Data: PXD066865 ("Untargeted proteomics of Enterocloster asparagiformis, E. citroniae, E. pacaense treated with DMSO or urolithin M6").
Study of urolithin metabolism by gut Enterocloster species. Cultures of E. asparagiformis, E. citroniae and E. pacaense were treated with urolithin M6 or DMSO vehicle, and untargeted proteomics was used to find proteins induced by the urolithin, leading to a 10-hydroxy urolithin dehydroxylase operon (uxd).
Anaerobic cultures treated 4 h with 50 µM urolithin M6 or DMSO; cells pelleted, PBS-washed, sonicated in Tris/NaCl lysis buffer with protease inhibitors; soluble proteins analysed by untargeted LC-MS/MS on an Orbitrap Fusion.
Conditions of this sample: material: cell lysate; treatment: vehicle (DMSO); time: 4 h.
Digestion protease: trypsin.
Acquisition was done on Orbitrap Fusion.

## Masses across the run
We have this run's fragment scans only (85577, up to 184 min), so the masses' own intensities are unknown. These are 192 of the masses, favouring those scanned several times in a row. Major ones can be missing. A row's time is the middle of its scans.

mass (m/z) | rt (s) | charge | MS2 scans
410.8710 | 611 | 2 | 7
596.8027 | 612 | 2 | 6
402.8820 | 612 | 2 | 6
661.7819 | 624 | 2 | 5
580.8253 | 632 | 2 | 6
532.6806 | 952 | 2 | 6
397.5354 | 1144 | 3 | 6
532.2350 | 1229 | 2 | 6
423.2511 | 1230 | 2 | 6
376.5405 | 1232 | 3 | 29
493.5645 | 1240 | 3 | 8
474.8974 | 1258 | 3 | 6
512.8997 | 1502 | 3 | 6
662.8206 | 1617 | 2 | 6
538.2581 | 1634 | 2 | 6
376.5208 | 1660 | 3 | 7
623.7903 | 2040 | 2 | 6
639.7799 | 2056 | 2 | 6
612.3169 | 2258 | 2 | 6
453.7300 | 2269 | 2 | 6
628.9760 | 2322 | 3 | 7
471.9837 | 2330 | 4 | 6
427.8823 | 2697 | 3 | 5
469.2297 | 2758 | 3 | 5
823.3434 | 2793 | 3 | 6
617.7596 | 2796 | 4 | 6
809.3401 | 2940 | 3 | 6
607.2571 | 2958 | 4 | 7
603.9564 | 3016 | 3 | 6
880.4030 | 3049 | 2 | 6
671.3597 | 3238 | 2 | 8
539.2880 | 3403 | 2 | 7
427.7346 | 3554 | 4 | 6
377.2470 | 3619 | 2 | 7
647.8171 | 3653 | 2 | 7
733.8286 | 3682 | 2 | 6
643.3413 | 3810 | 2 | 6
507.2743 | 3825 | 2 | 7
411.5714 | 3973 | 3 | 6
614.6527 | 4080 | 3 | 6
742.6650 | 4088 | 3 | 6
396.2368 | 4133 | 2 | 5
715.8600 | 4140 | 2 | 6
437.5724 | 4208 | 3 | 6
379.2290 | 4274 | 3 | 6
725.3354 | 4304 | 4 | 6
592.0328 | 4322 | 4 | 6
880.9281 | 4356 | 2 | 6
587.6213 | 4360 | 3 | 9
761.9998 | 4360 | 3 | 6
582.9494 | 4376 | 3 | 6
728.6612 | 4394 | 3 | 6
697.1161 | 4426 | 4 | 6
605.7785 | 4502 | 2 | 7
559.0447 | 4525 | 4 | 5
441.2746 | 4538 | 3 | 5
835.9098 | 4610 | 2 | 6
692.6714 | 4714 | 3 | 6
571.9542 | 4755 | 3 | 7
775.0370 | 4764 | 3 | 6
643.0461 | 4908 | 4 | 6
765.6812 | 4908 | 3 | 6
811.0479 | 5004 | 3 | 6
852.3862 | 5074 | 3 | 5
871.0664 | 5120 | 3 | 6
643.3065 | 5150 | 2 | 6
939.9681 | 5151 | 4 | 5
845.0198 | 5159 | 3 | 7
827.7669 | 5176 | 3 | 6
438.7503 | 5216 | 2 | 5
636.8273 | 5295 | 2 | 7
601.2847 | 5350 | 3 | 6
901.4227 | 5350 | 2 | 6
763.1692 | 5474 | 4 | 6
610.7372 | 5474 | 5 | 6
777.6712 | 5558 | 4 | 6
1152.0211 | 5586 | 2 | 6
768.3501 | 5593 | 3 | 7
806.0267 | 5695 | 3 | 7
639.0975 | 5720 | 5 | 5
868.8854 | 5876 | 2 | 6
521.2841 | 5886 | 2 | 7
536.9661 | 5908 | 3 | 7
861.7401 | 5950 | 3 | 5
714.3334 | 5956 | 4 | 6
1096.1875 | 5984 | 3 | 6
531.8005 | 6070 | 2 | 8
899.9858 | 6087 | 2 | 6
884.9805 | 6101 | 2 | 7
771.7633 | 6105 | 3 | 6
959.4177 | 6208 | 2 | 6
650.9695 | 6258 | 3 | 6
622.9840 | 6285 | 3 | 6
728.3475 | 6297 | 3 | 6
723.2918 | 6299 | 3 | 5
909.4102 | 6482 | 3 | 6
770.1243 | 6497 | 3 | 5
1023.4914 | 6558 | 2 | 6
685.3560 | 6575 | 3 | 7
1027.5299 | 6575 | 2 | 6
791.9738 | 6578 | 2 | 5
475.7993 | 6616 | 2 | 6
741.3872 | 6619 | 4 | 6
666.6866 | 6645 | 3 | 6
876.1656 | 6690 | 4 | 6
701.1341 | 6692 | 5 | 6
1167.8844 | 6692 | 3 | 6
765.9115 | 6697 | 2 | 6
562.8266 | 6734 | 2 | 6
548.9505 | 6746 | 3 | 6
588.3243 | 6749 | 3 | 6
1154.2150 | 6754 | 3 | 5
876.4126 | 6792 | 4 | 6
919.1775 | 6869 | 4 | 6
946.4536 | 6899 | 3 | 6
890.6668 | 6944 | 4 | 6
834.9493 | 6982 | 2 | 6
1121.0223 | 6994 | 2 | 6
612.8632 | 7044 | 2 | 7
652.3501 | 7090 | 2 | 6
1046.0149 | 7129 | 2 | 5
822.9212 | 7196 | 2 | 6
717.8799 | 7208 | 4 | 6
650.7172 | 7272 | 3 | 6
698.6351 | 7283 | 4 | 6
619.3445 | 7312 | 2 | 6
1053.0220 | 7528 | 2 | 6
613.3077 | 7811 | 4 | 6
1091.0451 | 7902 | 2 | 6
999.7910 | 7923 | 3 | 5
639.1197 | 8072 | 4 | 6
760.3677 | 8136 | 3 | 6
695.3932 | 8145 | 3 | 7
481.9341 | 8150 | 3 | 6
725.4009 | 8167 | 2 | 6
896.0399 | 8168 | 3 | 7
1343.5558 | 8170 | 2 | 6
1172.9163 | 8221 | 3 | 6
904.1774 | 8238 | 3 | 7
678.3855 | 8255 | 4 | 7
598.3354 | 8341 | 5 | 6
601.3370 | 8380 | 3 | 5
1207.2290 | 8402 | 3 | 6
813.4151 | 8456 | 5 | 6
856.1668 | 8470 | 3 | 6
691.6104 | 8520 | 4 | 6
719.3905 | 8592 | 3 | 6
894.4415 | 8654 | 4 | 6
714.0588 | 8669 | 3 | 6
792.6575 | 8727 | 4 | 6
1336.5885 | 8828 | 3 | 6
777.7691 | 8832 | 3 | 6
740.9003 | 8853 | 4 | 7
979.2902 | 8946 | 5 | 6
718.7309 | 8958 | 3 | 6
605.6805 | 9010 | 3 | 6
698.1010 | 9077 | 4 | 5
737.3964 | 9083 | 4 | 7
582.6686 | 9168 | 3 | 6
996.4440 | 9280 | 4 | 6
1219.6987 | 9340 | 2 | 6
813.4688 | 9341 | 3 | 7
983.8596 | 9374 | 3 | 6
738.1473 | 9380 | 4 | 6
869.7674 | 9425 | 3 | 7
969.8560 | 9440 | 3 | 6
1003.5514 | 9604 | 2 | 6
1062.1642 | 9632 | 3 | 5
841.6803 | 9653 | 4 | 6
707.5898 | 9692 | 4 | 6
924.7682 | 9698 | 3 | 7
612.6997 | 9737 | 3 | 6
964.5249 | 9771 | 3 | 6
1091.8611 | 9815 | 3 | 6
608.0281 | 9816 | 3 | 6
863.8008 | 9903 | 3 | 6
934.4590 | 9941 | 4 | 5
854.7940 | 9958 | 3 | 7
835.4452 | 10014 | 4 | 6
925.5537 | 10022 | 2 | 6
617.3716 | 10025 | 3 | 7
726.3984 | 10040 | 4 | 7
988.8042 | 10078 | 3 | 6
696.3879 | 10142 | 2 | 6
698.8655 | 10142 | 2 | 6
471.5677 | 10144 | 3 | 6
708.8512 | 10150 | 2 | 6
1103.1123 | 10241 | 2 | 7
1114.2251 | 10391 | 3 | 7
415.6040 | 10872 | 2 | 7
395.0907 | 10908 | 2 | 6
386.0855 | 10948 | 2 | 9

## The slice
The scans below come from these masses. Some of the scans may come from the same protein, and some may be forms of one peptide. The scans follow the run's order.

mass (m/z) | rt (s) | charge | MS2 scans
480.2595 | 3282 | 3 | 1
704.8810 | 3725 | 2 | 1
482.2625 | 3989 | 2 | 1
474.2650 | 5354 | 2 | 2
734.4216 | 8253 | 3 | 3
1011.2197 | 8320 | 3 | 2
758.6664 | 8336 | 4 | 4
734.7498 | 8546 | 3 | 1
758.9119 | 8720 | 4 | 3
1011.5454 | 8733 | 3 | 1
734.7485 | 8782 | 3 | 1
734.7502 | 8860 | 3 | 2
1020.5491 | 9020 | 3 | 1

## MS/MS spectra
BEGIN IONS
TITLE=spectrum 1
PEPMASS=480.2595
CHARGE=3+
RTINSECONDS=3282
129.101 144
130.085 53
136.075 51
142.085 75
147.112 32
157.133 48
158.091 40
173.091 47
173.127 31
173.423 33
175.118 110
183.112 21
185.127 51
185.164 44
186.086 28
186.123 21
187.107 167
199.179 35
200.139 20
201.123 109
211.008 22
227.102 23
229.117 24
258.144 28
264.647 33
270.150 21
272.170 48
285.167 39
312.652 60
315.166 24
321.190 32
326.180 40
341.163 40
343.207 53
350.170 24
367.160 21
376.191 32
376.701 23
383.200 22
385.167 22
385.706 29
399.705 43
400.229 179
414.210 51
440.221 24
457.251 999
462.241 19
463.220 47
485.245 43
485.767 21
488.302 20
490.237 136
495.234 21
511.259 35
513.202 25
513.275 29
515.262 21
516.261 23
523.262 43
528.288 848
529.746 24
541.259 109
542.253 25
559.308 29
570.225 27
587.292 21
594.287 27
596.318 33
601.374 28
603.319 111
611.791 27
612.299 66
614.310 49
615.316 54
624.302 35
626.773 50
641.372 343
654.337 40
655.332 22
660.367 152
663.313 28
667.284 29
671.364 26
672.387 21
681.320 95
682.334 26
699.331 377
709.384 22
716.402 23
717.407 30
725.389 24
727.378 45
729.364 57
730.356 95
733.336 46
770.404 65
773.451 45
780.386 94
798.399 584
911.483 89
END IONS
Best candidate: K(cm)APEGTGVIAGGPAR
ID confidence: uncertain, 55%
Could also be: another sequence or form [uncertain, 45%]
Protein: Small ribosomal subunit protein uS5 (rpsE, A0ABV1D8R3, Enterocloster hominis), if the peptide is right
Fragment ions: 157.133 is int(IA-CO) | 158.091 is y1-NH3 | 175.118 is y1 | 185.127 is int(IA) | 186.086 is int(AGG) | 227.102 is int(PE) | 258.144 is b2 | 264.647 is y6^2 | 312.652 is b6-H2O^2 | 315.166 is int(GTGV) | 321.190 is y7^2 | 326.180 is y3-NH3 | 341.163 is b7-H2O^2 | 343.207 is y3 | 350.170 is b7^2 | 383.200 is y4-NH3 | 399.705 is b8^2 | 400.229 is y4 | 440.221 is y5-NH3 | 457.251 is y5 | 511.259 is y6-NH3 | 528.288 is y6 | 541.259 is b5 | 624.302 is b6-H2O | 641.372 is y7 | 681.320 is b7-H2O | 699.331 is b7 | 770.404 is a8 | 780.386 is b8-H2O | 798.399 is b8 | 911.483 is b9

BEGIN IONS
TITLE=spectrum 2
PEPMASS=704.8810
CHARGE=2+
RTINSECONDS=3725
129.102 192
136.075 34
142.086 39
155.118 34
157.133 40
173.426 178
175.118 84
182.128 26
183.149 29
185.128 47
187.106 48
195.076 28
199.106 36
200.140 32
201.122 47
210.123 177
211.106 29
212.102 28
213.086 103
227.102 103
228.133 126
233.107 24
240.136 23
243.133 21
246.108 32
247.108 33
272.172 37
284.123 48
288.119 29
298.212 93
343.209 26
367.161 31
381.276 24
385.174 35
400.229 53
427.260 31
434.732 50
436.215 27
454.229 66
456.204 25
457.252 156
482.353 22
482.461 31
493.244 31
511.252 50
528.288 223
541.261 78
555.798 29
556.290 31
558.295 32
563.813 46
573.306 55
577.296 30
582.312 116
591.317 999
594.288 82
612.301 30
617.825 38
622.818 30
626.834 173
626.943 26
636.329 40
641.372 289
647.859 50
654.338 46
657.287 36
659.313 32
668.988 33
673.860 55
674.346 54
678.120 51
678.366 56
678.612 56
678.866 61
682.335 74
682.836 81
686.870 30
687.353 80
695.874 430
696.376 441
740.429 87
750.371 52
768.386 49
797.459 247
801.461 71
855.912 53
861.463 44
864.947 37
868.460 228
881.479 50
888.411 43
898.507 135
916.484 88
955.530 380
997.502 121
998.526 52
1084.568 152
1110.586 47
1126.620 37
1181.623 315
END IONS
Best candidate: (fo)-KAPEGTGVIAGGPAR
ID confidence: uncertain, 45%
Could also be: K(fo)APEGTGVIAGGPAR [outside chance, 20%]; another sequence or form [outside chance, 35%]
Protein: Small ribosomal subunit protein uS5 (rpsE, A0ABV1D8R3, Enterocloster hominis), if the peptide is right
Fragment ions under the best match: 129.102 is a1 | 157.133 is int(IA-CO) | 175.118 is y1 | 185.128 is int(IA) | 199.106 is int(PE-CO) | 200.140 is a2 | 210.123 is b2-H2O | 211.106 is b2-NH3 | 212.102 is int(GGP) | 227.102 is int(PE) | 228.133 is b2 | 284.123 is int(PEG) | 288.119 is int(EGT) | 343.209 is y3 | 385.174 is int(PEGT) | 400.229 is y4 | 436.215 is b4-H2O | 454.229 is b4 | 457.252 is y5 | 493.244 is b5-H2O | 511.252 is b5 | 528.288 is y6 | 541.261 is int(PEGTGV) | 573.306 is b13-H2O^2 | 582.312 is b13^2 | 591.317 is y13^2 | 594.288 is b6-H2O | 612.301 is b6 | 617.825 is b14^2 | 626.834 is y14^2 | 641.372 is y7 | 695.874 is p-H2O^2 | 696.376 is p-NH3^2 | 750.371 is b8-H2O | 768.386 is b8 | 797.459 is y9 | 881.479 is b9 | 898.507 is y10 | 955.530 is y11 | 1084.568 is y12 | 1181.623 is y13

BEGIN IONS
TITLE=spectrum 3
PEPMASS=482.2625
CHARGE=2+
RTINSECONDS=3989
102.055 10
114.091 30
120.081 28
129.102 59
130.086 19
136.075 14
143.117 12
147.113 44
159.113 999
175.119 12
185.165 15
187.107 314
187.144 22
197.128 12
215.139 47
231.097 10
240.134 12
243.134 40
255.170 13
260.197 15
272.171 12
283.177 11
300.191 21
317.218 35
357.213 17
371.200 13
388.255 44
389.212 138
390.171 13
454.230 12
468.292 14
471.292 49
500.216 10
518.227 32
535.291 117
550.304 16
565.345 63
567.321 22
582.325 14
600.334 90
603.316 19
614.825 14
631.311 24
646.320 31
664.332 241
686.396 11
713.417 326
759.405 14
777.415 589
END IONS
Best candidate: SVLEM(ox)AGIK
ID confidence: secure, 99%
Protein: Small ribosomal subunit protein uS5 (rpsE, A0ABV1D8R3, Enterocloster hominis)
Fragment ions: 102.055 is imm. E | 129.102 is y1-H2O | 130.086 is y1-NH3 | 147.113 is y1 | 159.113 is a2 | 187.107 is b2 | 215.139 is int(LE-CO) | 243.134 is int(LE) | 260.197 is y2 | 300.191 is b3 | 317.218 is y3 | 357.213 is y7-CH4SO^2 | 388.255 is y4 | 389.212 is y7^2 | 390.171 is int(LEM(ox)) | 471.292 is y5-CH4SO | 535.291 is y5 | 600.334 is y6-CH4SO | 646.320 is y6-H2O | 664.332 is y6 | 713.417 is y7-CH4SO | 759.405 is y7-H2O | 777.415 is y7

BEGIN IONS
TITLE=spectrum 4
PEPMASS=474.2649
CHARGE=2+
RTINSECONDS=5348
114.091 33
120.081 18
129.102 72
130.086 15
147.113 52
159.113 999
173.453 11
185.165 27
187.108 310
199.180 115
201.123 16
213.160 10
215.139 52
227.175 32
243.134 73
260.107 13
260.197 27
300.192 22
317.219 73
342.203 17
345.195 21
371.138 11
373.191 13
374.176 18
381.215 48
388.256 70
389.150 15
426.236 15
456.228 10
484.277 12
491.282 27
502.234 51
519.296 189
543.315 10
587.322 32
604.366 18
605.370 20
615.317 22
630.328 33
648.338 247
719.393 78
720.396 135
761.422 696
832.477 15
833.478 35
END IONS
Compared with scan 3, this peptide measures about 16.00 Da lighter. Shared peaks include that scan's b2, b3, y1, y2, y3 and y4. Moved by the same mass, divided by the ion's charge: scan 3's y5 to 519.296, y6 to 648.338, y7 to 761.422, y7^2 to 381.215.
Best candidate: SVLEMAGIK
ID confidence: secure, 99%
Protein: Small ribosomal subunit protein uS5 (rpsE, A0ABV1D8R3, Enterocloster hominis)
Fragment ions: 129.102 is y1-H2O | 130.086 is y1-NH3 | 147.113 is y1 | 159.113 is a2 | 185.165 is int(VL-CO) | 187.108 is b2 | 213.160 is int(VL) | 215.139 is int(LE-CO) | 243.134 is int(LE) | 260.107 is int(MAG) | 260.197 is y2 | 300.192 is b3 | 317.219 is y3 | 342.203 is int(VLE) | 373.191 is int(MAGI) | 374.176 is int(LEM) | 381.215 is y7^2 | 388.256 is y4 | 389.150 is int(EMAG) | 519.296 is y5 | 630.328 is y6-H2O | 648.338 is y6 | 761.422 is y7

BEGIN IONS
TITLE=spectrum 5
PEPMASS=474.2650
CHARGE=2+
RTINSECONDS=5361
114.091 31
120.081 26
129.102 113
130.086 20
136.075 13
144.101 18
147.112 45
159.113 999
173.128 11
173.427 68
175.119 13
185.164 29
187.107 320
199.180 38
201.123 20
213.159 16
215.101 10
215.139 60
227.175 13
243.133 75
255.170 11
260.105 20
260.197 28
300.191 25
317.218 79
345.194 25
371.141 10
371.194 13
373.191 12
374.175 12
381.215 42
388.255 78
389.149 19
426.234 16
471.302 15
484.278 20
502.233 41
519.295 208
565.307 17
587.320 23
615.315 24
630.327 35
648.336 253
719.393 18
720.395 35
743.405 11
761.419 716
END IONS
The same precursor as scan 4 and at about the same time. Recurring here: that scan's y1, y2, y3, y4, y5, y6, y7 and y7^2.
Best candidate: SVLEMAGIK
ID confidence: secure, 99%
Protein: Small ribosomal subunit protein uS5 (rpsE, A0ABV1D8R3, Enterocloster hominis)
Fragment ions: 129.102 is y1-H2O | 130.086 is y1-NH3 | 147.112 is y1 | 159.113 is a2 | 185.164 is int(VL-CO) | 187.107 is b2 | 213.159 is int(VL) | 215.139 is int(LE-CO) | 243.133 is int(LE) | 260.105 is int(MAG) | 260.197 is y2 | 300.191 is b3 | 317.218 is y3 | 373.191 is int(MAGI) | 374.175 is int(LEM) | 381.215 is y7^2 | 388.255 is y4 | 389.149 is int(EMAG) | 519.295 is y5 | 630.327 is y6-H2O | 648.336 is y6 | 743.405 is y7-H2O | 761.419 is y7

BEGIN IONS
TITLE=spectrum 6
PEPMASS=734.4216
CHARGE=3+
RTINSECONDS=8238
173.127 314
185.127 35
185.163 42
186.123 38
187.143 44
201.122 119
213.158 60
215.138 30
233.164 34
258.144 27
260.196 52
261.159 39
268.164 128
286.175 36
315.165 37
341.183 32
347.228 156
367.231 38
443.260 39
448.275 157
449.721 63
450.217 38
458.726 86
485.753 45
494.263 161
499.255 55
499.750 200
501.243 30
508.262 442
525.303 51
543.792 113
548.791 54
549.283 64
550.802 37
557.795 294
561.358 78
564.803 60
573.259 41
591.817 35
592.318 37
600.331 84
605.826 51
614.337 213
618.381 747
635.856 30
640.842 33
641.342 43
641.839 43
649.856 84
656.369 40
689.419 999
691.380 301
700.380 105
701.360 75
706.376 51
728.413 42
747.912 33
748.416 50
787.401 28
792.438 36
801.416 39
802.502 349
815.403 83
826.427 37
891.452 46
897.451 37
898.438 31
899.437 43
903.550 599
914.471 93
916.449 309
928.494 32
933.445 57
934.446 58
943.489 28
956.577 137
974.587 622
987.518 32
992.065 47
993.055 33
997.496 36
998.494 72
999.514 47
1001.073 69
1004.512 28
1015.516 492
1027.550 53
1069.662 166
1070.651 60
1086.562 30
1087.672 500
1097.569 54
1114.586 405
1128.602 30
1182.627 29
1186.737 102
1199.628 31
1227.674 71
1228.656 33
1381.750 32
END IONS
Best candidate: SLGSNNKTNVVLATLAGLTSLK
ID confidence: secure, 99%
Protein: Small ribosomal subunit protein uS5 (rpsE, A0ABV1D8R3, Enterocloster hominis)
Fragment ions: 173.127 is a2 | 185.127 is int(LA) | 185.163 is int(VL-CO) | 187.143 is int(TL-CO) | 201.122 is b2 | 213.158 is int(VL) | 215.138 is int(TL) | 258.144 is b3 | 260.196 is y2 | 268.164 is int(LAT-H2O) | 286.175 is int(LAT) | 315.165 is int(TNV) | 347.228 is y3 | 443.260 is int(KTNV) | 448.275 is y4 | 449.721 is b9-H2O^2 | 450.217 is b9-NH3^2 | 458.726 is b9^2 | 499.255 is b10-H2O^2 | 499.750 is b10-NH3^2 | 508.262 is b10^2 | 548.791 is b11-H2O^2 | 549.283 is b11-NH3^2 | 557.795 is b11^2 | 561.358 is y5 | 573.259 is b6 | 605.826 is b12-NH3^2 | 614.337 is b12^2 | 618.381 is y6 | 641.342 is b13-NH3^2 | 641.839 is b13-NH3^2+i | 649.856 is b13^2 | 689.419 is y7 | 691.380 is b14-H2O^2 | 700.380 is b14^2 | 701.360 is b7 | 728.413 is p-H2O^3 | 747.912 is b15-H2O^2 | 748.416 is b15-NH3^2 | 792.438 is b16^2 | 802.502 is y8 | 898.438 is b9-H2O | 903.550 is y9 | 916.449 is b9 | 956.577 is y10-H2O | 974.587 is y10 | 987.518 is a10 | 992.065 is y20-H2O^2 | 997.496 is b10-H2O | 998.494 is b10-NH3 | 1001.073 is y20^2 | 1015.516 is b10 | 1069.662 is y11-H2O | 1070.651 is y11-NH3 | 1087.672 is y11 | 1097.569 is b11-NH3 | 1114.586 is b11 | 1186.737 is y12 | 1227.674 is b12 | 1381.750 is b14-H2O

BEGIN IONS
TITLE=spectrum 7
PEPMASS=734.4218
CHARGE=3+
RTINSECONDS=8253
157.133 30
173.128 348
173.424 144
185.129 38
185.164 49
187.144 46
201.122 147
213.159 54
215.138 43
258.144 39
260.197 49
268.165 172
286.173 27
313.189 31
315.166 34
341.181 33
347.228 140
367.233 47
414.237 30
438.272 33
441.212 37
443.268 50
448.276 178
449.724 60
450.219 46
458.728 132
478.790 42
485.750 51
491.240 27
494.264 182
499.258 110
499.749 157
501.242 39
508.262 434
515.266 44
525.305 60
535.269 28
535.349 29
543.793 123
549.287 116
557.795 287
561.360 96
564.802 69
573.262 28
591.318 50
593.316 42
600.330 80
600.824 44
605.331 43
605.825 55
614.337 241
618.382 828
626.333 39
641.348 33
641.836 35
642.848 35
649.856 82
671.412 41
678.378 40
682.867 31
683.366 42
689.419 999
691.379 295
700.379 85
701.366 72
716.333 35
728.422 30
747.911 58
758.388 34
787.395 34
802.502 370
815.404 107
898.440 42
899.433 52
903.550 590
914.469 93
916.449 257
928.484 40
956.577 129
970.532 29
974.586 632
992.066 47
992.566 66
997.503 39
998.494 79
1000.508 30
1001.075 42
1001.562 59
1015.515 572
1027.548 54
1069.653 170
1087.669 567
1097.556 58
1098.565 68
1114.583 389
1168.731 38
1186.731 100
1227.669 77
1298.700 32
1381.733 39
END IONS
The same precursor as scan 6 and at about the same time. The peaks in common include that scan's y6, y7, y8, y9, y10, y11, y12 and y20^2.
Best candidate: SLGSNNKTNVVLATLAGLTSLK
ID confidence: secure, 99%
Protein: Small ribosomal subunit protein uS5 (rpsE, A0ABV1D8R3, Enterocloster hominis)
Fragment ions: 157.133 is int(LA-CO) | 173.128 is a2 | 185.129 is int(LA) | 185.164 is int(VL-CO) | 187.144 is int(TL-CO) | 201.122 is b2 | 213.159 is int(VL) | 215.138 is int(TL) | 258.144 is b3 | 260.197 is y2 | 268.165 is int(LAT-H2O) | 286.173 is int(LAT) | 313.189 is int(NVV) | 315.166 is int(TNV) | 347.228 is y3 | 414.237 is int(TNVV) | 441.212 is b5-H2O | 448.276 is y4 | 449.724 is b9-H2O^2 | 458.728 is b9^2 | 478.790 is y10-H2O^2 | 499.258 is b10-H2O^2 | 499.749 is b10-NH3^2 | 508.262 is b10^2 | 549.287 is b11-NH3^2 | 557.795 is b11^2 | 561.360 is y5 | 573.262 is b6 | 605.331 is b12-H2O^2 | 605.825 is b12-NH3^2 | 614.337 is b12^2 | 618.382 is y6 | 641.348 is b13-NH3^2 | 649.856 is b13^2 | 671.412 is y7-H2O | 689.419 is y7 | 691.379 is b14-H2O^2 | 700.379 is b14^2 | 728.422 is p-H2O^3 | 747.911 is b15-H2O^2 | 802.502 is y8 | 898.440 is b9-H2O | 903.550 is y9 | 916.449 is b9 | 956.577 is y10-H2O | 974.586 is y10 | 992.066 is y20-H2O^2 | 992.566 is y20-H2O^2+i | 997.503 is b10-H2O | 998.494 is b10-NH3 | 1001.075 is y20^2 | 1015.515 is b10 | 1069.653 is y11-H2O | 1087.669 is y11 | 1097.556 is b11-NH3 | 1098.565 is b11-NH3+i | 1114.583 is b11 | 1168.731 is y12-H2O | 1186.731 is y12 | 1227.669 is b12 | 1298.700 is b13 | 1381.733 is b14-H2O

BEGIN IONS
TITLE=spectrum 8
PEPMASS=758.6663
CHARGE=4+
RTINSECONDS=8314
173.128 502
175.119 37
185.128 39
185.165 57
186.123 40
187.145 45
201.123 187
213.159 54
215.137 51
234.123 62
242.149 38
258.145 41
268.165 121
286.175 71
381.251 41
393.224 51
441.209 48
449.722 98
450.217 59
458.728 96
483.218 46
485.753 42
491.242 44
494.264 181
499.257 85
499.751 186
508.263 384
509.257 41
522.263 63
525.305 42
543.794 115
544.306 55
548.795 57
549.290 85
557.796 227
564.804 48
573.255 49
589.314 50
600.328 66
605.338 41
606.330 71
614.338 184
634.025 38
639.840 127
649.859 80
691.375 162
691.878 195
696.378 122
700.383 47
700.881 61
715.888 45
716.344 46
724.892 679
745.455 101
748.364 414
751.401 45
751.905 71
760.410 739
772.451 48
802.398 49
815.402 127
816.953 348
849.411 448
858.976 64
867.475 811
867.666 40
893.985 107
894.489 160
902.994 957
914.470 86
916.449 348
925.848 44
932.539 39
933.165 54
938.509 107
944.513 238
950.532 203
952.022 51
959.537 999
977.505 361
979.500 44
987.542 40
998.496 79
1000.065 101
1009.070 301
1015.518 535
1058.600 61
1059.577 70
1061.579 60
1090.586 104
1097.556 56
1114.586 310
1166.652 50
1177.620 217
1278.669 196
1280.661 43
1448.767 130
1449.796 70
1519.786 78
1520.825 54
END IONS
Against scan 7, this peptide measures about 830.39 Da heavier. The peaks in common include scan 7's b9^2, b10, b10^2, b11, b11^2, b12^2, b13^2 and b14^2. Moved by the same mass: that scan's y2 to 1090.586 (y9 here), y3 to 1177.620 (y10 here), y4 to 1278.669 (y11 here), y6 to 1448.767 (y13 here).
Best candidate: SLGSNNKTNVVLATLAGLTSLKTPEEFAR
ID confidence: secure, 99%
Protein: Small ribosomal subunit protein uS5 (rpsE, A0ABV1D8R3, Enterocloster hominis)
Fragment ions: 173.128 is a2 | 175.119 is y1 | 185.128 is int(LA) | 185.165 is int(VL-CO) | 187.145 is int(TL-CO) | 201.123 is b2 | 213.159 is int(VL) | 215.137 is int(TL) | 242.149 is int(LAG) | 258.145 is b3 | 268.165 is int(LAT-H2O) | 286.175 is int(LAT) | 393.224 is y3 | 441.209 is b5-H2O | 449.722 is b9-H2O^2 | 450.217 is b9-NH3^2 | 458.728 is b9^2 | 499.257 is b10-H2O^2 | 499.751 is b10-NH3^2 | 508.263 is b10^2 | 522.263 is y4 | 548.795 is b11-H2O^2 | 557.796 is b11^2 | 589.314 is y10^2 | 605.338 is b12-H2O^2 | 614.338 is b12^2 | 639.840 is y11^2 | 649.859 is b13^2 | 691.375 is b14-H2O^2 | 691.878 is b14-H2O^2+i | 696.378 is y12^2 | 700.383 is b14^2 | 700.881 is b14^2+i | 715.888 is y13-H2O^2 | 724.892 is y13^2 | 748.364 is y6 | 751.401 is y14-H2O^2 | 751.905 is y14-H2O^2+i | 760.410 is y14^2 | 802.398 is b8 | 816.953 is y15^2 | 849.411 is y7 | 867.475 is y16^2 | 893.985 is y17-H2O^2 | 894.489 is y17-NH3^2 | 902.994 is y17^2 | 916.449 is b9 | 944.513 is y27^3 | 950.532 is y18-H2O^2 | 959.537 is y18^2 | 977.505 is y8 | 998.496 is b10-NH3 | 1000.065 is y19-H2O^2 | 1009.070 is y19^2 | 1015.518 is b10 | 1058.600 is y20^2 | 1090.586 is y9 | 1097.556 is b11-NH3 | 1114.586 is b11 | 1177.620 is y10 | 1278.669 is y11 | 1448.767 is y13

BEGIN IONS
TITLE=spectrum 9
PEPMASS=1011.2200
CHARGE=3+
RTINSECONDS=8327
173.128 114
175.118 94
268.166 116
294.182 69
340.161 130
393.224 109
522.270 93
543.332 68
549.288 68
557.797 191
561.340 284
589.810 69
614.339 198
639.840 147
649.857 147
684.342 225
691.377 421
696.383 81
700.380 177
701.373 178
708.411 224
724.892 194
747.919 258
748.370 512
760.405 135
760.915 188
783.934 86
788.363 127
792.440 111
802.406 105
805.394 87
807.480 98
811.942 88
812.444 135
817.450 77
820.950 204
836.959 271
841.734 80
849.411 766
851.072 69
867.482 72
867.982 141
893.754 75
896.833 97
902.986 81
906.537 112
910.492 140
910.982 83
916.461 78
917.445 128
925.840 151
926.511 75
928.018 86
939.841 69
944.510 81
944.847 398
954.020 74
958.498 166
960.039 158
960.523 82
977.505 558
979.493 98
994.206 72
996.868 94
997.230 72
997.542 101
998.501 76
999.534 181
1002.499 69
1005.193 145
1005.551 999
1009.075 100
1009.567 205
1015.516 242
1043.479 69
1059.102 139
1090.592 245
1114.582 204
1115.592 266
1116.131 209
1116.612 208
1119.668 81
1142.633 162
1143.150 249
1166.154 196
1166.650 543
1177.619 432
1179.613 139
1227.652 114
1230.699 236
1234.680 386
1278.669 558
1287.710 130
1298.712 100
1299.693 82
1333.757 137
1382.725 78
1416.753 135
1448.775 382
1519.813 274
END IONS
Same neutral mass as scan 8, in a different charge state and at about the same time. Shared peaks include that scan's y12^2, y13, y13^2, y14^2, y16^2, y17^2, y19^2 and y27^3.
Best candidate: SLGSNNKTNVVLATLAGLTSLKTPEEFAR
ID confidence: secure, 99%
Protein: Small ribosomal subunit protein uS5 (rpsE, A0ABV1D8R3, Enterocloster hominis)
Fragment ions: 173.128 is a2 | 175.118 is y1 | 393.224 is y3 | 522.270 is y4 | 549.288 is b11-NH3^2 | 557.797 is b11^2 | 614.339 is b12^2 | 639.840 is y11^2 | 649.857 is b13^2 | 684.342 is b7-NH3 | 691.377 is b14-H2O^2 | 696.383 is y12^2 | 700.380 is b14^2 | 724.892 is y13^2 | 747.919 is b15-H2O^2 | 748.370 is y6 | 760.405 is y14^2 | 783.934 is b16-NH3^2 | 792.440 is b16^2 | 802.406 is b8 | 811.942 is b17-H2O^2 | 812.444 is b17-NH3^2 | 820.950 is b17^2 | 849.411 is y7 | 867.482 is y16^2 | 867.982 is y16^2+i | 902.986 is y17^2 | 916.461 is b9 | 928.018 is b19^2 | 944.510 is y27^3 | 977.505 is y8 | 998.501 is b10-NH3 | 1005.551 is p-NH3^3 | 1009.075 is y19^2 | 1009.567 is y19^2+i | 1015.516 is b10 | 1090.592 is y9 | 1114.582 is b11 | 1115.592 is b11+i | 1142.633 is b23^2 | 1166.154 is y22^2 | 1177.619 is y10 | 1278.669 is y11 | 1298.712 is b13 | 1382.725 is b14-NH3 | 1448.775 is y13 | 1519.813 is y14

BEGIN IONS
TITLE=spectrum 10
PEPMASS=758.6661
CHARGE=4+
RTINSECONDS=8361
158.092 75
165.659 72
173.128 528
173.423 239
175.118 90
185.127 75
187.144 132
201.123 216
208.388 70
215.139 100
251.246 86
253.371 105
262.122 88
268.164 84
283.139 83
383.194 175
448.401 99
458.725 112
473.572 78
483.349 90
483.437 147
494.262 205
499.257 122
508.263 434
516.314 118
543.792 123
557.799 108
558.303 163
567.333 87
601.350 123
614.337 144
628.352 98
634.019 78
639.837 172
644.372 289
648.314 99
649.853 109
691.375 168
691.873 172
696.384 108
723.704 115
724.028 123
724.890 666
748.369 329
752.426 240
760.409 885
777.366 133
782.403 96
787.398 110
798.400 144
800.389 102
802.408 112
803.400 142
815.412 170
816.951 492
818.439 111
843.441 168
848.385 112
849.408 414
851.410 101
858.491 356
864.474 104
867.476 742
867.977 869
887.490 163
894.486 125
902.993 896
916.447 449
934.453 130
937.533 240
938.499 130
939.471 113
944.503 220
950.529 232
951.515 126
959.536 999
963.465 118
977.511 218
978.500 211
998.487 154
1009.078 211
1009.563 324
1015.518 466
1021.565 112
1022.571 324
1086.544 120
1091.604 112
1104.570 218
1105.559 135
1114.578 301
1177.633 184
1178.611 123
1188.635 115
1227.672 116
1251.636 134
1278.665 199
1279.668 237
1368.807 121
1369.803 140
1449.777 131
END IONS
The same precursor as scan 8. Recurring here: that scan's y13^2, y14^2, y15^2, y16^2, y17^2, y18^2, y19^2 and y27^3.
Best candidate: SLGSNNKTNVVLATLAGLTSLKTPEEFAR
ID confidence: secure, 99%
Protein: Small ribosomal subunit protein uS5 (rpsE, A0ABV1D8R3, Enterocloster hominis)
Fragment ions: 158.092 is y1-NH3 | 173.128 is a2 | 175.118 is y1 | 185.127 is int(LA) | 187.144 is int(TL-CO) | 201.123 is b2 | 215.139 is int(TL) | 458.725 is b9^2 | 499.257 is b10-H2O^2 | 508.263 is b10^2 | 557.799 is b11^2 | 614.337 is b12^2 | 639.837 is y11^2 | 649.853 is b13^2 | 691.375 is b14-H2O^2 | 691.873 is b14-NH3^2 | 696.384 is y12^2 | 724.890 is y13^2 | 748.369 is y6 | 760.409 is y14^2 | 802.408 is b8 | 816.951 is y15^2 | 849.408 is y7 | 858.491 is y24^3 | 867.476 is y16^2 | 867.977 is y16^2+i | 894.486 is y17-NH3^2 | 902.993 is y17^2 | 916.447 is b9 | 944.503 is y27^3 | 950.529 is y18-H2O^2 | 959.536 is y18^2 | 977.511 is y8 | 998.487 is b10-NH3 | 1009.078 is y19^2 | 1015.518 is b10 | 1114.578 is b11 | 1177.633 is y10 | 1227.672 is b12 | 1278.665 is y11 | 1279.668 is y11+i

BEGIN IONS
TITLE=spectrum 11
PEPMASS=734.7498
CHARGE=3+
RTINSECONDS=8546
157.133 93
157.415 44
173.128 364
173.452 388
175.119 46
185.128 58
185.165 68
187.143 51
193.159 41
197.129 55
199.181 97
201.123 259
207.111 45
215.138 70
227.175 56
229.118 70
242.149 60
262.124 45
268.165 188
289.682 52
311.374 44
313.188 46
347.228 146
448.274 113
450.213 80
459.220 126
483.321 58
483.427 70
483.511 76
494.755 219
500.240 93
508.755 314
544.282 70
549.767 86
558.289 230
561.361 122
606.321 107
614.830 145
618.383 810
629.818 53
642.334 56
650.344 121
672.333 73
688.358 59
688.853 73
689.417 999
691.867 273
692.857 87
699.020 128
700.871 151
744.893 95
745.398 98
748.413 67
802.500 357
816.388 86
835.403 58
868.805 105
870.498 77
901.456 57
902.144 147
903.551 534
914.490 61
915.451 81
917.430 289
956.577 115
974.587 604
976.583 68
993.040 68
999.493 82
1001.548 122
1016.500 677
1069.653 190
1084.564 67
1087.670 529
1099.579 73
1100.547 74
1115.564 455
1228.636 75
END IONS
Compared with scan 7, the neutral mass is about 0.98 Da heavier. The peaks in common include that scan's y4, y5, y6, y7, y8, y9, y10 and y11. Shifted by that mass, divided by the ion's charge: that scan's b9 to 917.430, b9^2 to 459.220, b10 to 1016.500, b10^2 to 508.755, b11 to 1115.564.
Best candidate: SLGSN(deam)NKTNVVLATLAGLTSLK
ID confidence: uncertain, 60%
Could also be: SLGSNN(deam)KTNVVLATLAGLTSLK [outside chance, 15%]; SLGSNNKTN(deam)VVLATLAGLTSLK [outside chance, 15%]
Protein: Small ribosomal subunit protein uS5 (rpsE, A0ABV1D8R3, Enterocloster hominis)
Fragment ions under the best match: 157.133 is int(LA-CO) | 173.128 is a2 | 185.128 is int(LA) | 187.143 is int(TL-CO) | 197.129 is int(TL-H2O) | 201.123 is b2 | 215.138 is int(TL) | 242.149 is int(LAG) | 313.188 is int(NVV) | 347.228 is y3 | 448.274 is y4 | 450.213 is b9-H2O^2 | 459.220 is b9^2 | 500.240 is b10-NH3^2 | 508.755 is b10^2 | 549.767 is b11-NH3^2 | 558.289 is b11^2 | 561.361 is y5 | 606.321 is b12-NH3^2 | 614.830 is b12^2 | 618.383 is y6 | 650.344 is b13^2 | 689.417 is y7 | 691.867 is b14-H2O^2 | 700.871 is b14^2 | 748.413 is b15-H2O^2 | 802.500 is y8 | 903.551 is y9 | 917.430 is b9 | 956.577 is y10-H2O | 974.587 is y10 | 993.040 is y20-NH3^2 | 1001.548 is y20^2 | 1016.500 is b10 | 1069.653 is y11-H2O | 1087.670 is y11 | 1115.564 is b11 | 1228.636 is b12

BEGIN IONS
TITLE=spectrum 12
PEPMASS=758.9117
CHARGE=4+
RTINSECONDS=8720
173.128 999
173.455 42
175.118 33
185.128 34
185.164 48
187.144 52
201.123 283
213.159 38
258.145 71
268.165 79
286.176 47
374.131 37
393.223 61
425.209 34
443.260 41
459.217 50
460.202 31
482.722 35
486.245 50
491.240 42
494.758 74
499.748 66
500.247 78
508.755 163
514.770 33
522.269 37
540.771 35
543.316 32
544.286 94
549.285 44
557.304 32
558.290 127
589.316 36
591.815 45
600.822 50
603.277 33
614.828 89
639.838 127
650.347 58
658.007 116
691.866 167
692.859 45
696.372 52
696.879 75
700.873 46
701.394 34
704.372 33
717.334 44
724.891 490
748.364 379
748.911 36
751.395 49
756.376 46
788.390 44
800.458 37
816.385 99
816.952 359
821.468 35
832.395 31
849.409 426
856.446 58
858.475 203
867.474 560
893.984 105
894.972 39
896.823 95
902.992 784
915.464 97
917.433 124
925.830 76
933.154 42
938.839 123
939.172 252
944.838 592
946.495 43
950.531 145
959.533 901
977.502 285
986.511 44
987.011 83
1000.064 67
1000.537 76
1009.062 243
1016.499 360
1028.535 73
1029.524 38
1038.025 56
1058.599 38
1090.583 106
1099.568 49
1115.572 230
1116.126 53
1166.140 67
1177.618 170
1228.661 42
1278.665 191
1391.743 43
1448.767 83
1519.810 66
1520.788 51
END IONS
Relative to scan 9, the neutral mass is about 0.98 Da heavier. Shared peaks include that scan's y12^2, y13, y13^2, y14, y16^2, y17^2, y19^2 and y22^2. Moved by the same mass, divided by the ion's charge: scan 9's b9 to 917.433, b10 to 1016.499, b11 to 1115.572, b11^2 to 558.290, b12^2 to 614.828.
Best candidate: SLGSN(deam)NKTNVVLATLAGLTSLKTPEEFAR
ID confidence: favoured, 80%
Could also be: SLGSNN(deam)KTNVVLATLAGLTSLKTPEEFAR [outside chance, 10%]; SLGSNNKTN(deam)VVLATLAGLTSLKTPEEFAR [outside chance, 5%]
Protein: Small ribosomal subunit protein uS5 (rpsE, A0ABV1D8R3, Enterocloster hominis)
Fragment ions under the best match: 173.128 is a2 | 175.118 is y1 | 185.128 is int(LA) | 185.164 is int(VL-CO) | 201.123 is b2 | 213.159 is int(VL) | 258.145 is b3 | 268.165 is int(LAT-H2O) | 286.176 is int(LAT) | 374.131 is int(GSN(deam)N) | 393.223 is y3 | 425.209 is y7^2 | 443.260 is int(KTNV) | 459.217 is b9^2 | 460.202 is b5 | 499.748 is b10-H2O^2 | 500.247 is b10-NH3^2 | 508.755 is b10^2 | 522.269 is y4 | 549.285 is b11-H2O^2 | 558.290 is b11^2 | 589.316 is y10^2 | 614.828 is b12^2 | 639.838 is y11^2 | 650.347 is b13^2 | 691.866 is b14-H2O^2 | 696.372 is y12^2 | 696.879 is y12^2+i | 700.873 is b14^2 | 724.891 is y13^2 | 748.364 is y6 | 748.911 is b15-NH3^2 | 751.395 is y14-H2O^2 | 816.952 is y15^2 | 849.409 is y7 | 858.475 is y24^3 | 867.474 is y16^2 | 893.984 is y17-H2O^2 | 896.823 is y25^3 | 902.992 is y17^2 | 917.433 is b9 | 925.830 is y26^3 | 944.838 is y27^3 | 950.531 is y18-H2O^2 | 959.533 is y18^2 | 977.502 is y8 | 1000.064 is y19-H2O^2 | 1009.062 is y19^2 | 1016.499 is b10 | 1058.599 is y20^2 | 1090.583 is y9 | 1115.572 is b11 | 1166.140 is y22^2 | 1177.618 is y10 | 1228.661 is b12 | 1278.665 is y11 | 1391.743 is y12 | 1448.767 is y13 | 1519.810 is y14

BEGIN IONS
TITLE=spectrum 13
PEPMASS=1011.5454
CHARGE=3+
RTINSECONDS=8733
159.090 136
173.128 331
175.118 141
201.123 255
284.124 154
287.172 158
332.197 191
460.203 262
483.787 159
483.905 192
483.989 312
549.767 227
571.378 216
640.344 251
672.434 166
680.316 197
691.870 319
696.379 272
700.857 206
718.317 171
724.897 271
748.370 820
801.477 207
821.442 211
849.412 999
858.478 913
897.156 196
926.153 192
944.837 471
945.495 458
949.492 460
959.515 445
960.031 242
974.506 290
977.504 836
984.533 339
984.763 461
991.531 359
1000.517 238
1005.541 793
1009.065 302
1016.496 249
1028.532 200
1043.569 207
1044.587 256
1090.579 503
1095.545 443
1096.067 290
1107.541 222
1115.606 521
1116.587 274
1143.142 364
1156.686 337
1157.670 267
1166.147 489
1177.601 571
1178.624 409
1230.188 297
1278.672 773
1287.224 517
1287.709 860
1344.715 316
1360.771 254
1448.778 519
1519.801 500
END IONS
Compared with scan 9, this peptide measures about 0.98 Da heavier. The peaks in common include scan 9's y10, y11, y12^2, y13, y13^2, y14, y19^2 and y22^2. Moved by the same mass, divided by the ion's charge: that scan's b10 to 1016.496, b17^2 to 821.442, b23^2 to 1143.142, y27^3 to 944.837.
Best candidate: SLGSN(deam)NKTNVVLATLAGLTSLKTPEEFAR
ID confidence: favoured, 75%
Could also be: SLGSNN(deam)KTNVVLATLAGLTSLKTPEEFAR [outside chance, 20%]
Protein: Small ribosomal subunit protein uS5 (rpsE, A0ABV1D8R3, Enterocloster hominis)
Fragment ions under the best match: 173.128 is a2 | 175.118 is y1 | 201.123 is b2 | 460.203 is b5 | 549.767 is b11-NH3^2 | 691.870 is b14-H2O^2 | 696.379 is y12^2 | 724.897 is y13^2 | 748.370 is y6 | 821.442 is b17^2 | 849.412 is y7 | 858.478 is y16-H2O^2 | 944.837 is y27^3 | 977.504 is y8 | 1005.541 is p-H2O^3 | 1009.065 is y19^2 | 1016.496 is b10 | 1090.579 is y9 | 1115.606 is y21^2 | 1143.142 is b23^2 | 1166.147 is y22^2 | 1177.601 is y10 | 1230.188 is y23^2 | 1278.672 is y11 | 1287.224 is y24^2 | 1344.715 is y25^2 | 1448.778 is y13 | 1519.801 is y14

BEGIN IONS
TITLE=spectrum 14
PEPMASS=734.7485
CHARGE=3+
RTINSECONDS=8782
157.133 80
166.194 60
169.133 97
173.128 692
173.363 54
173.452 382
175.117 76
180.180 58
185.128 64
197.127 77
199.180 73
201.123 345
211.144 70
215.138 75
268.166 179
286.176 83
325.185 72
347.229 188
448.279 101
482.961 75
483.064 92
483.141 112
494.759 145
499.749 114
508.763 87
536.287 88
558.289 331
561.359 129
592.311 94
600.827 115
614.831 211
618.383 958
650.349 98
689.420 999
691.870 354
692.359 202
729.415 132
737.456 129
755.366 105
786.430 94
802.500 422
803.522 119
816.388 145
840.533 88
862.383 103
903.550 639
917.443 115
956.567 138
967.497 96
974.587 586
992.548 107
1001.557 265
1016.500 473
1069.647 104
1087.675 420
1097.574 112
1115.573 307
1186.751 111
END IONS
Best candidate: SLGSN(deam)NKTNVVLATLAGLTSLK
ID confidence: outside chance, 35%
Could also be: SLGSNN(deam)KTNVVLATLAGLTSLK [outside chance, 35%]; SLGSNNKTN(deam)VVLATLAGLTSLK [outside chance, 25%]
Protein: Small ribosomal subunit protein uS5 (rpsE, A0ABV1D8R3, Enterocloster hominis)
Fragment ions under the best match: 157.133 is int(LA-CO) | 173.128 is a2 | 185.128 is int(LA) | 197.127 is int(TL-H2O) | 201.123 is b2 | 215.138 is int(TL) | 268.166 is int(LAT-H2O) | 286.176 is int(LAT) | 347.229 is y3 | 448.279 is y4 | 499.749 is b10-H2O^2 | 508.763 is b10^2 | 558.289 is b11^2 | 561.359 is y5 | 614.831 is b12^2 | 618.383 is y6 | 650.349 is b13^2 | 689.420 is y7 | 691.870 is b14-H2O^2 | 692.359 is b14-NH3^2 | 802.500 is y8 | 903.550 is y9 | 917.443 is b9 | 956.567 is y10-H2O | 974.587 is y10 | 992.548 is y20-H2O^2 | 1001.557 is y20^2 | 1016.500 is b10 | 1069.647 is y11-H2O | 1087.675 is y11 | 1097.574 is b11-H2O | 1115.573 is b11 | 1186.751 is y12

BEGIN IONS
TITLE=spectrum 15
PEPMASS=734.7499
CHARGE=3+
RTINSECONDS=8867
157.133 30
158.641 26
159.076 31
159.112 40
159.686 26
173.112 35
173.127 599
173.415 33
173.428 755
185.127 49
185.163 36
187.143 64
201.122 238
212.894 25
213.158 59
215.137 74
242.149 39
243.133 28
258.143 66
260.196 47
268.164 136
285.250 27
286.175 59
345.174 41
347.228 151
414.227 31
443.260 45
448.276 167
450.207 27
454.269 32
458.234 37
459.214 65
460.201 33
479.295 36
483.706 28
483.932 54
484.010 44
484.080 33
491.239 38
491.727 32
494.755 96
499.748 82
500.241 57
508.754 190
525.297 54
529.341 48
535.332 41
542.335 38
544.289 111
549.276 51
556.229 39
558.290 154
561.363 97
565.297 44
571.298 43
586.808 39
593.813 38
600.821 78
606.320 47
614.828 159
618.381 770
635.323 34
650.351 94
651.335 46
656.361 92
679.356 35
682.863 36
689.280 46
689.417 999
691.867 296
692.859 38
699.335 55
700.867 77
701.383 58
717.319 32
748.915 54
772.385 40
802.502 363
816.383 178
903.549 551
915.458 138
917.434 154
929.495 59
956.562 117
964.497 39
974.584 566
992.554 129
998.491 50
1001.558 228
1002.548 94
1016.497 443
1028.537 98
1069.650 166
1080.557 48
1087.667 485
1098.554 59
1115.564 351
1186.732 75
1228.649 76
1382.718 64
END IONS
Compared with scan 7, this peptide measures about 0.98 Da heavier. The peaks in common include scan 7's y5, y6, y7, y8, y9, y10, y11 and y12. Shifted by that mass, divided by the ion's charge: scan 7's b9 to 917.434, b9^2 to 459.214, b10 to 1016.497, b10^2 to 508.754, b11 to 1115.564.
Best candidate: SLGSN(deam)NKTNVVLATLAGLTSLK
ID confidence: favoured, 70%
Could also be: SLGSNNKTN(deam)VVLATLAGLTSLK [outside chance, 20%]; SLGSNN(deam)KTNVVLATLAGLTSLK [outside chance, 10%]
Protein: Small ribosomal subunit protein uS5 (rpsE, A0ABV1D8R3, Enterocloster hominis)
Fragment ions under the best match: 157.133 is int(LA-CO) | 173.127 is a2 | 185.127 is int(LA) | 185.163 is int(VL-CO) | 187.143 is int(TL-CO) | 201.122 is b2 | 213.158 is int(VL) | 215.137 is int(TL) | 242.149 is int(LAG) | 258.143 is b3 | 260.196 is y2 | 268.164 is int(LAT-H2O) | 286.175 is int(LAT) | 345.174 is b4 | 347.228 is y3 | 443.260 is int(KTNV) | 448.276 is y4 | 450.207 is b9-H2O^2 | 458.234 is int(NKTN) | 459.214 is b9^2 | 460.201 is b5 | 499.748 is b10-H2O^2 | 500.241 is b10-NH3^2 | 508.754 is b10^2 | 535.332 is y11-H2O^2 | 549.276 is b11-H2O^2 | 556.229 is b6-H2O | 558.290 is b11^2 | 561.363 is y5 | 606.320 is b12-NH3^2 | 614.828 is b12^2 | 618.381 is y6 | 650.351 is b13^2 | 689.417 is y7 | 691.867 is b14-H2O^2 | 700.867 is b14^2 | 802.502 is y8 | 903.549 is y9 | 917.434 is b9 | 974.584 is y10 | 992.554 is y20-H2O^2 | 998.491 is b10-H2O | 1001.558 is y20^2 | 1016.497 is b10 | 1069.650 is y11-H2O | 1087.667 is y11 | 1115.564 is b11 | 1186.732 is y12 | 1228.649 is b12 | 1382.718 is b14-H2O

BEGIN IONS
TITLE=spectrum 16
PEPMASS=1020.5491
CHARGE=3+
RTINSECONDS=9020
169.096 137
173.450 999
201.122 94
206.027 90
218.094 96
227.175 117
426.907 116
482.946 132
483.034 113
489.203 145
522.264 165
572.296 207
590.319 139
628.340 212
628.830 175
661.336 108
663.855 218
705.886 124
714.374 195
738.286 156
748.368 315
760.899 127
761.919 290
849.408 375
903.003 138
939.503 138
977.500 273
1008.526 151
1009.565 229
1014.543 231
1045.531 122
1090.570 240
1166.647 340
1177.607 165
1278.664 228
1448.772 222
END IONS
Best candidate: SLGS(fo)NNKTNVVLATLAGLTSLKTPEEFAR
ID confidence: outside chance, 20%
Could also be: SLGSNNKT(fo)NVVLATLAGLTSLKTPEEFAR [outside chance, 5%]; another sequence or form [favoured, 75%]
Protein: Small ribosomal subunit protein uS5 (rpsE, A0ABV1D8R3, Enterocloster hominis), if the peptide is right
Fragment ions under the best match: 201.122 is b2 | 522.264 is y4 | 628.340 is b12^2 | 663.855 is b13^2 | 714.374 is b14^2 | 748.368 is y6 | 761.919 is b15-H2O^2 | 849.408 is y7 | 903.003 is y17^2 | 977.500 is y8 | 1014.543 is p-H2O^3 | 1090.570 is y9 | 1177.607 is y10 | 1278.664 is y11 | 1448.772 is y13

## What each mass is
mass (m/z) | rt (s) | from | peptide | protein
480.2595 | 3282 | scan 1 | K(cm)APEGTGVIAGGPAR (uncertain) | rpsE, if the peptide is right
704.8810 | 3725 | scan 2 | (fo)-KAPEGTGVIAGGPAR (only a guess) | rpsE, if the peptide is right
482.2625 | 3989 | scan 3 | SVLEM(ox)AGIK | rpsE
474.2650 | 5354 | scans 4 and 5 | SVLEMAGIK | rpsE
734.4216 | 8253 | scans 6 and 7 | SLGSNNKTNVVLATLAGLTSLK | rpsE
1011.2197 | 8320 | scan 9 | SLGSNNKTNVVLATLAGLTSLKTPEEFAR | rpsE
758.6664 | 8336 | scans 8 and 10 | SLGSNNKTNVVLATLAGLTSLKTPEEFAR | rpsE
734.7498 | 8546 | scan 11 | SLGSN(deam)NKTNVVLATLAGLTSLK (site uncertain) | rpsE
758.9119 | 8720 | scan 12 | SLGSN(deam)NKTNVVLATLAGLTSLKTPEEFAR (site uncertain) | rpsE
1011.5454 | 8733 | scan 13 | SLGSN(deam)NKTNVVLATLAGLTSLKTPEEFAR (site uncertain) | rpsE
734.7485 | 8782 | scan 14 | SLGSN(deam)NKTNVVLATLAGLTSLK (site uncertain) | rpsE
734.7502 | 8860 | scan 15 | SLGSN(deam)NKTNVVLATLAGLTSLK (site uncertain) | rpsE
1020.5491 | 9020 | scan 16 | SLGS(fo)NNKTNVVLATLAGLTSLKTPEEFAR (only a guess) | rpsE, if the peptide is right

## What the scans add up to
- Scans 3, 4, 5, 6, 7, 8, 9, 10, 11, 12, 13, 14 and 15: 3 peptides of Small ribosomal subunit protein uS5 (rpsE, A0ABV1D8R3, Enterocloster hominis). These scans cover residues 116-124 and 130-158 of its 169 residues. Scans 1, 2 and 16 may belong here too.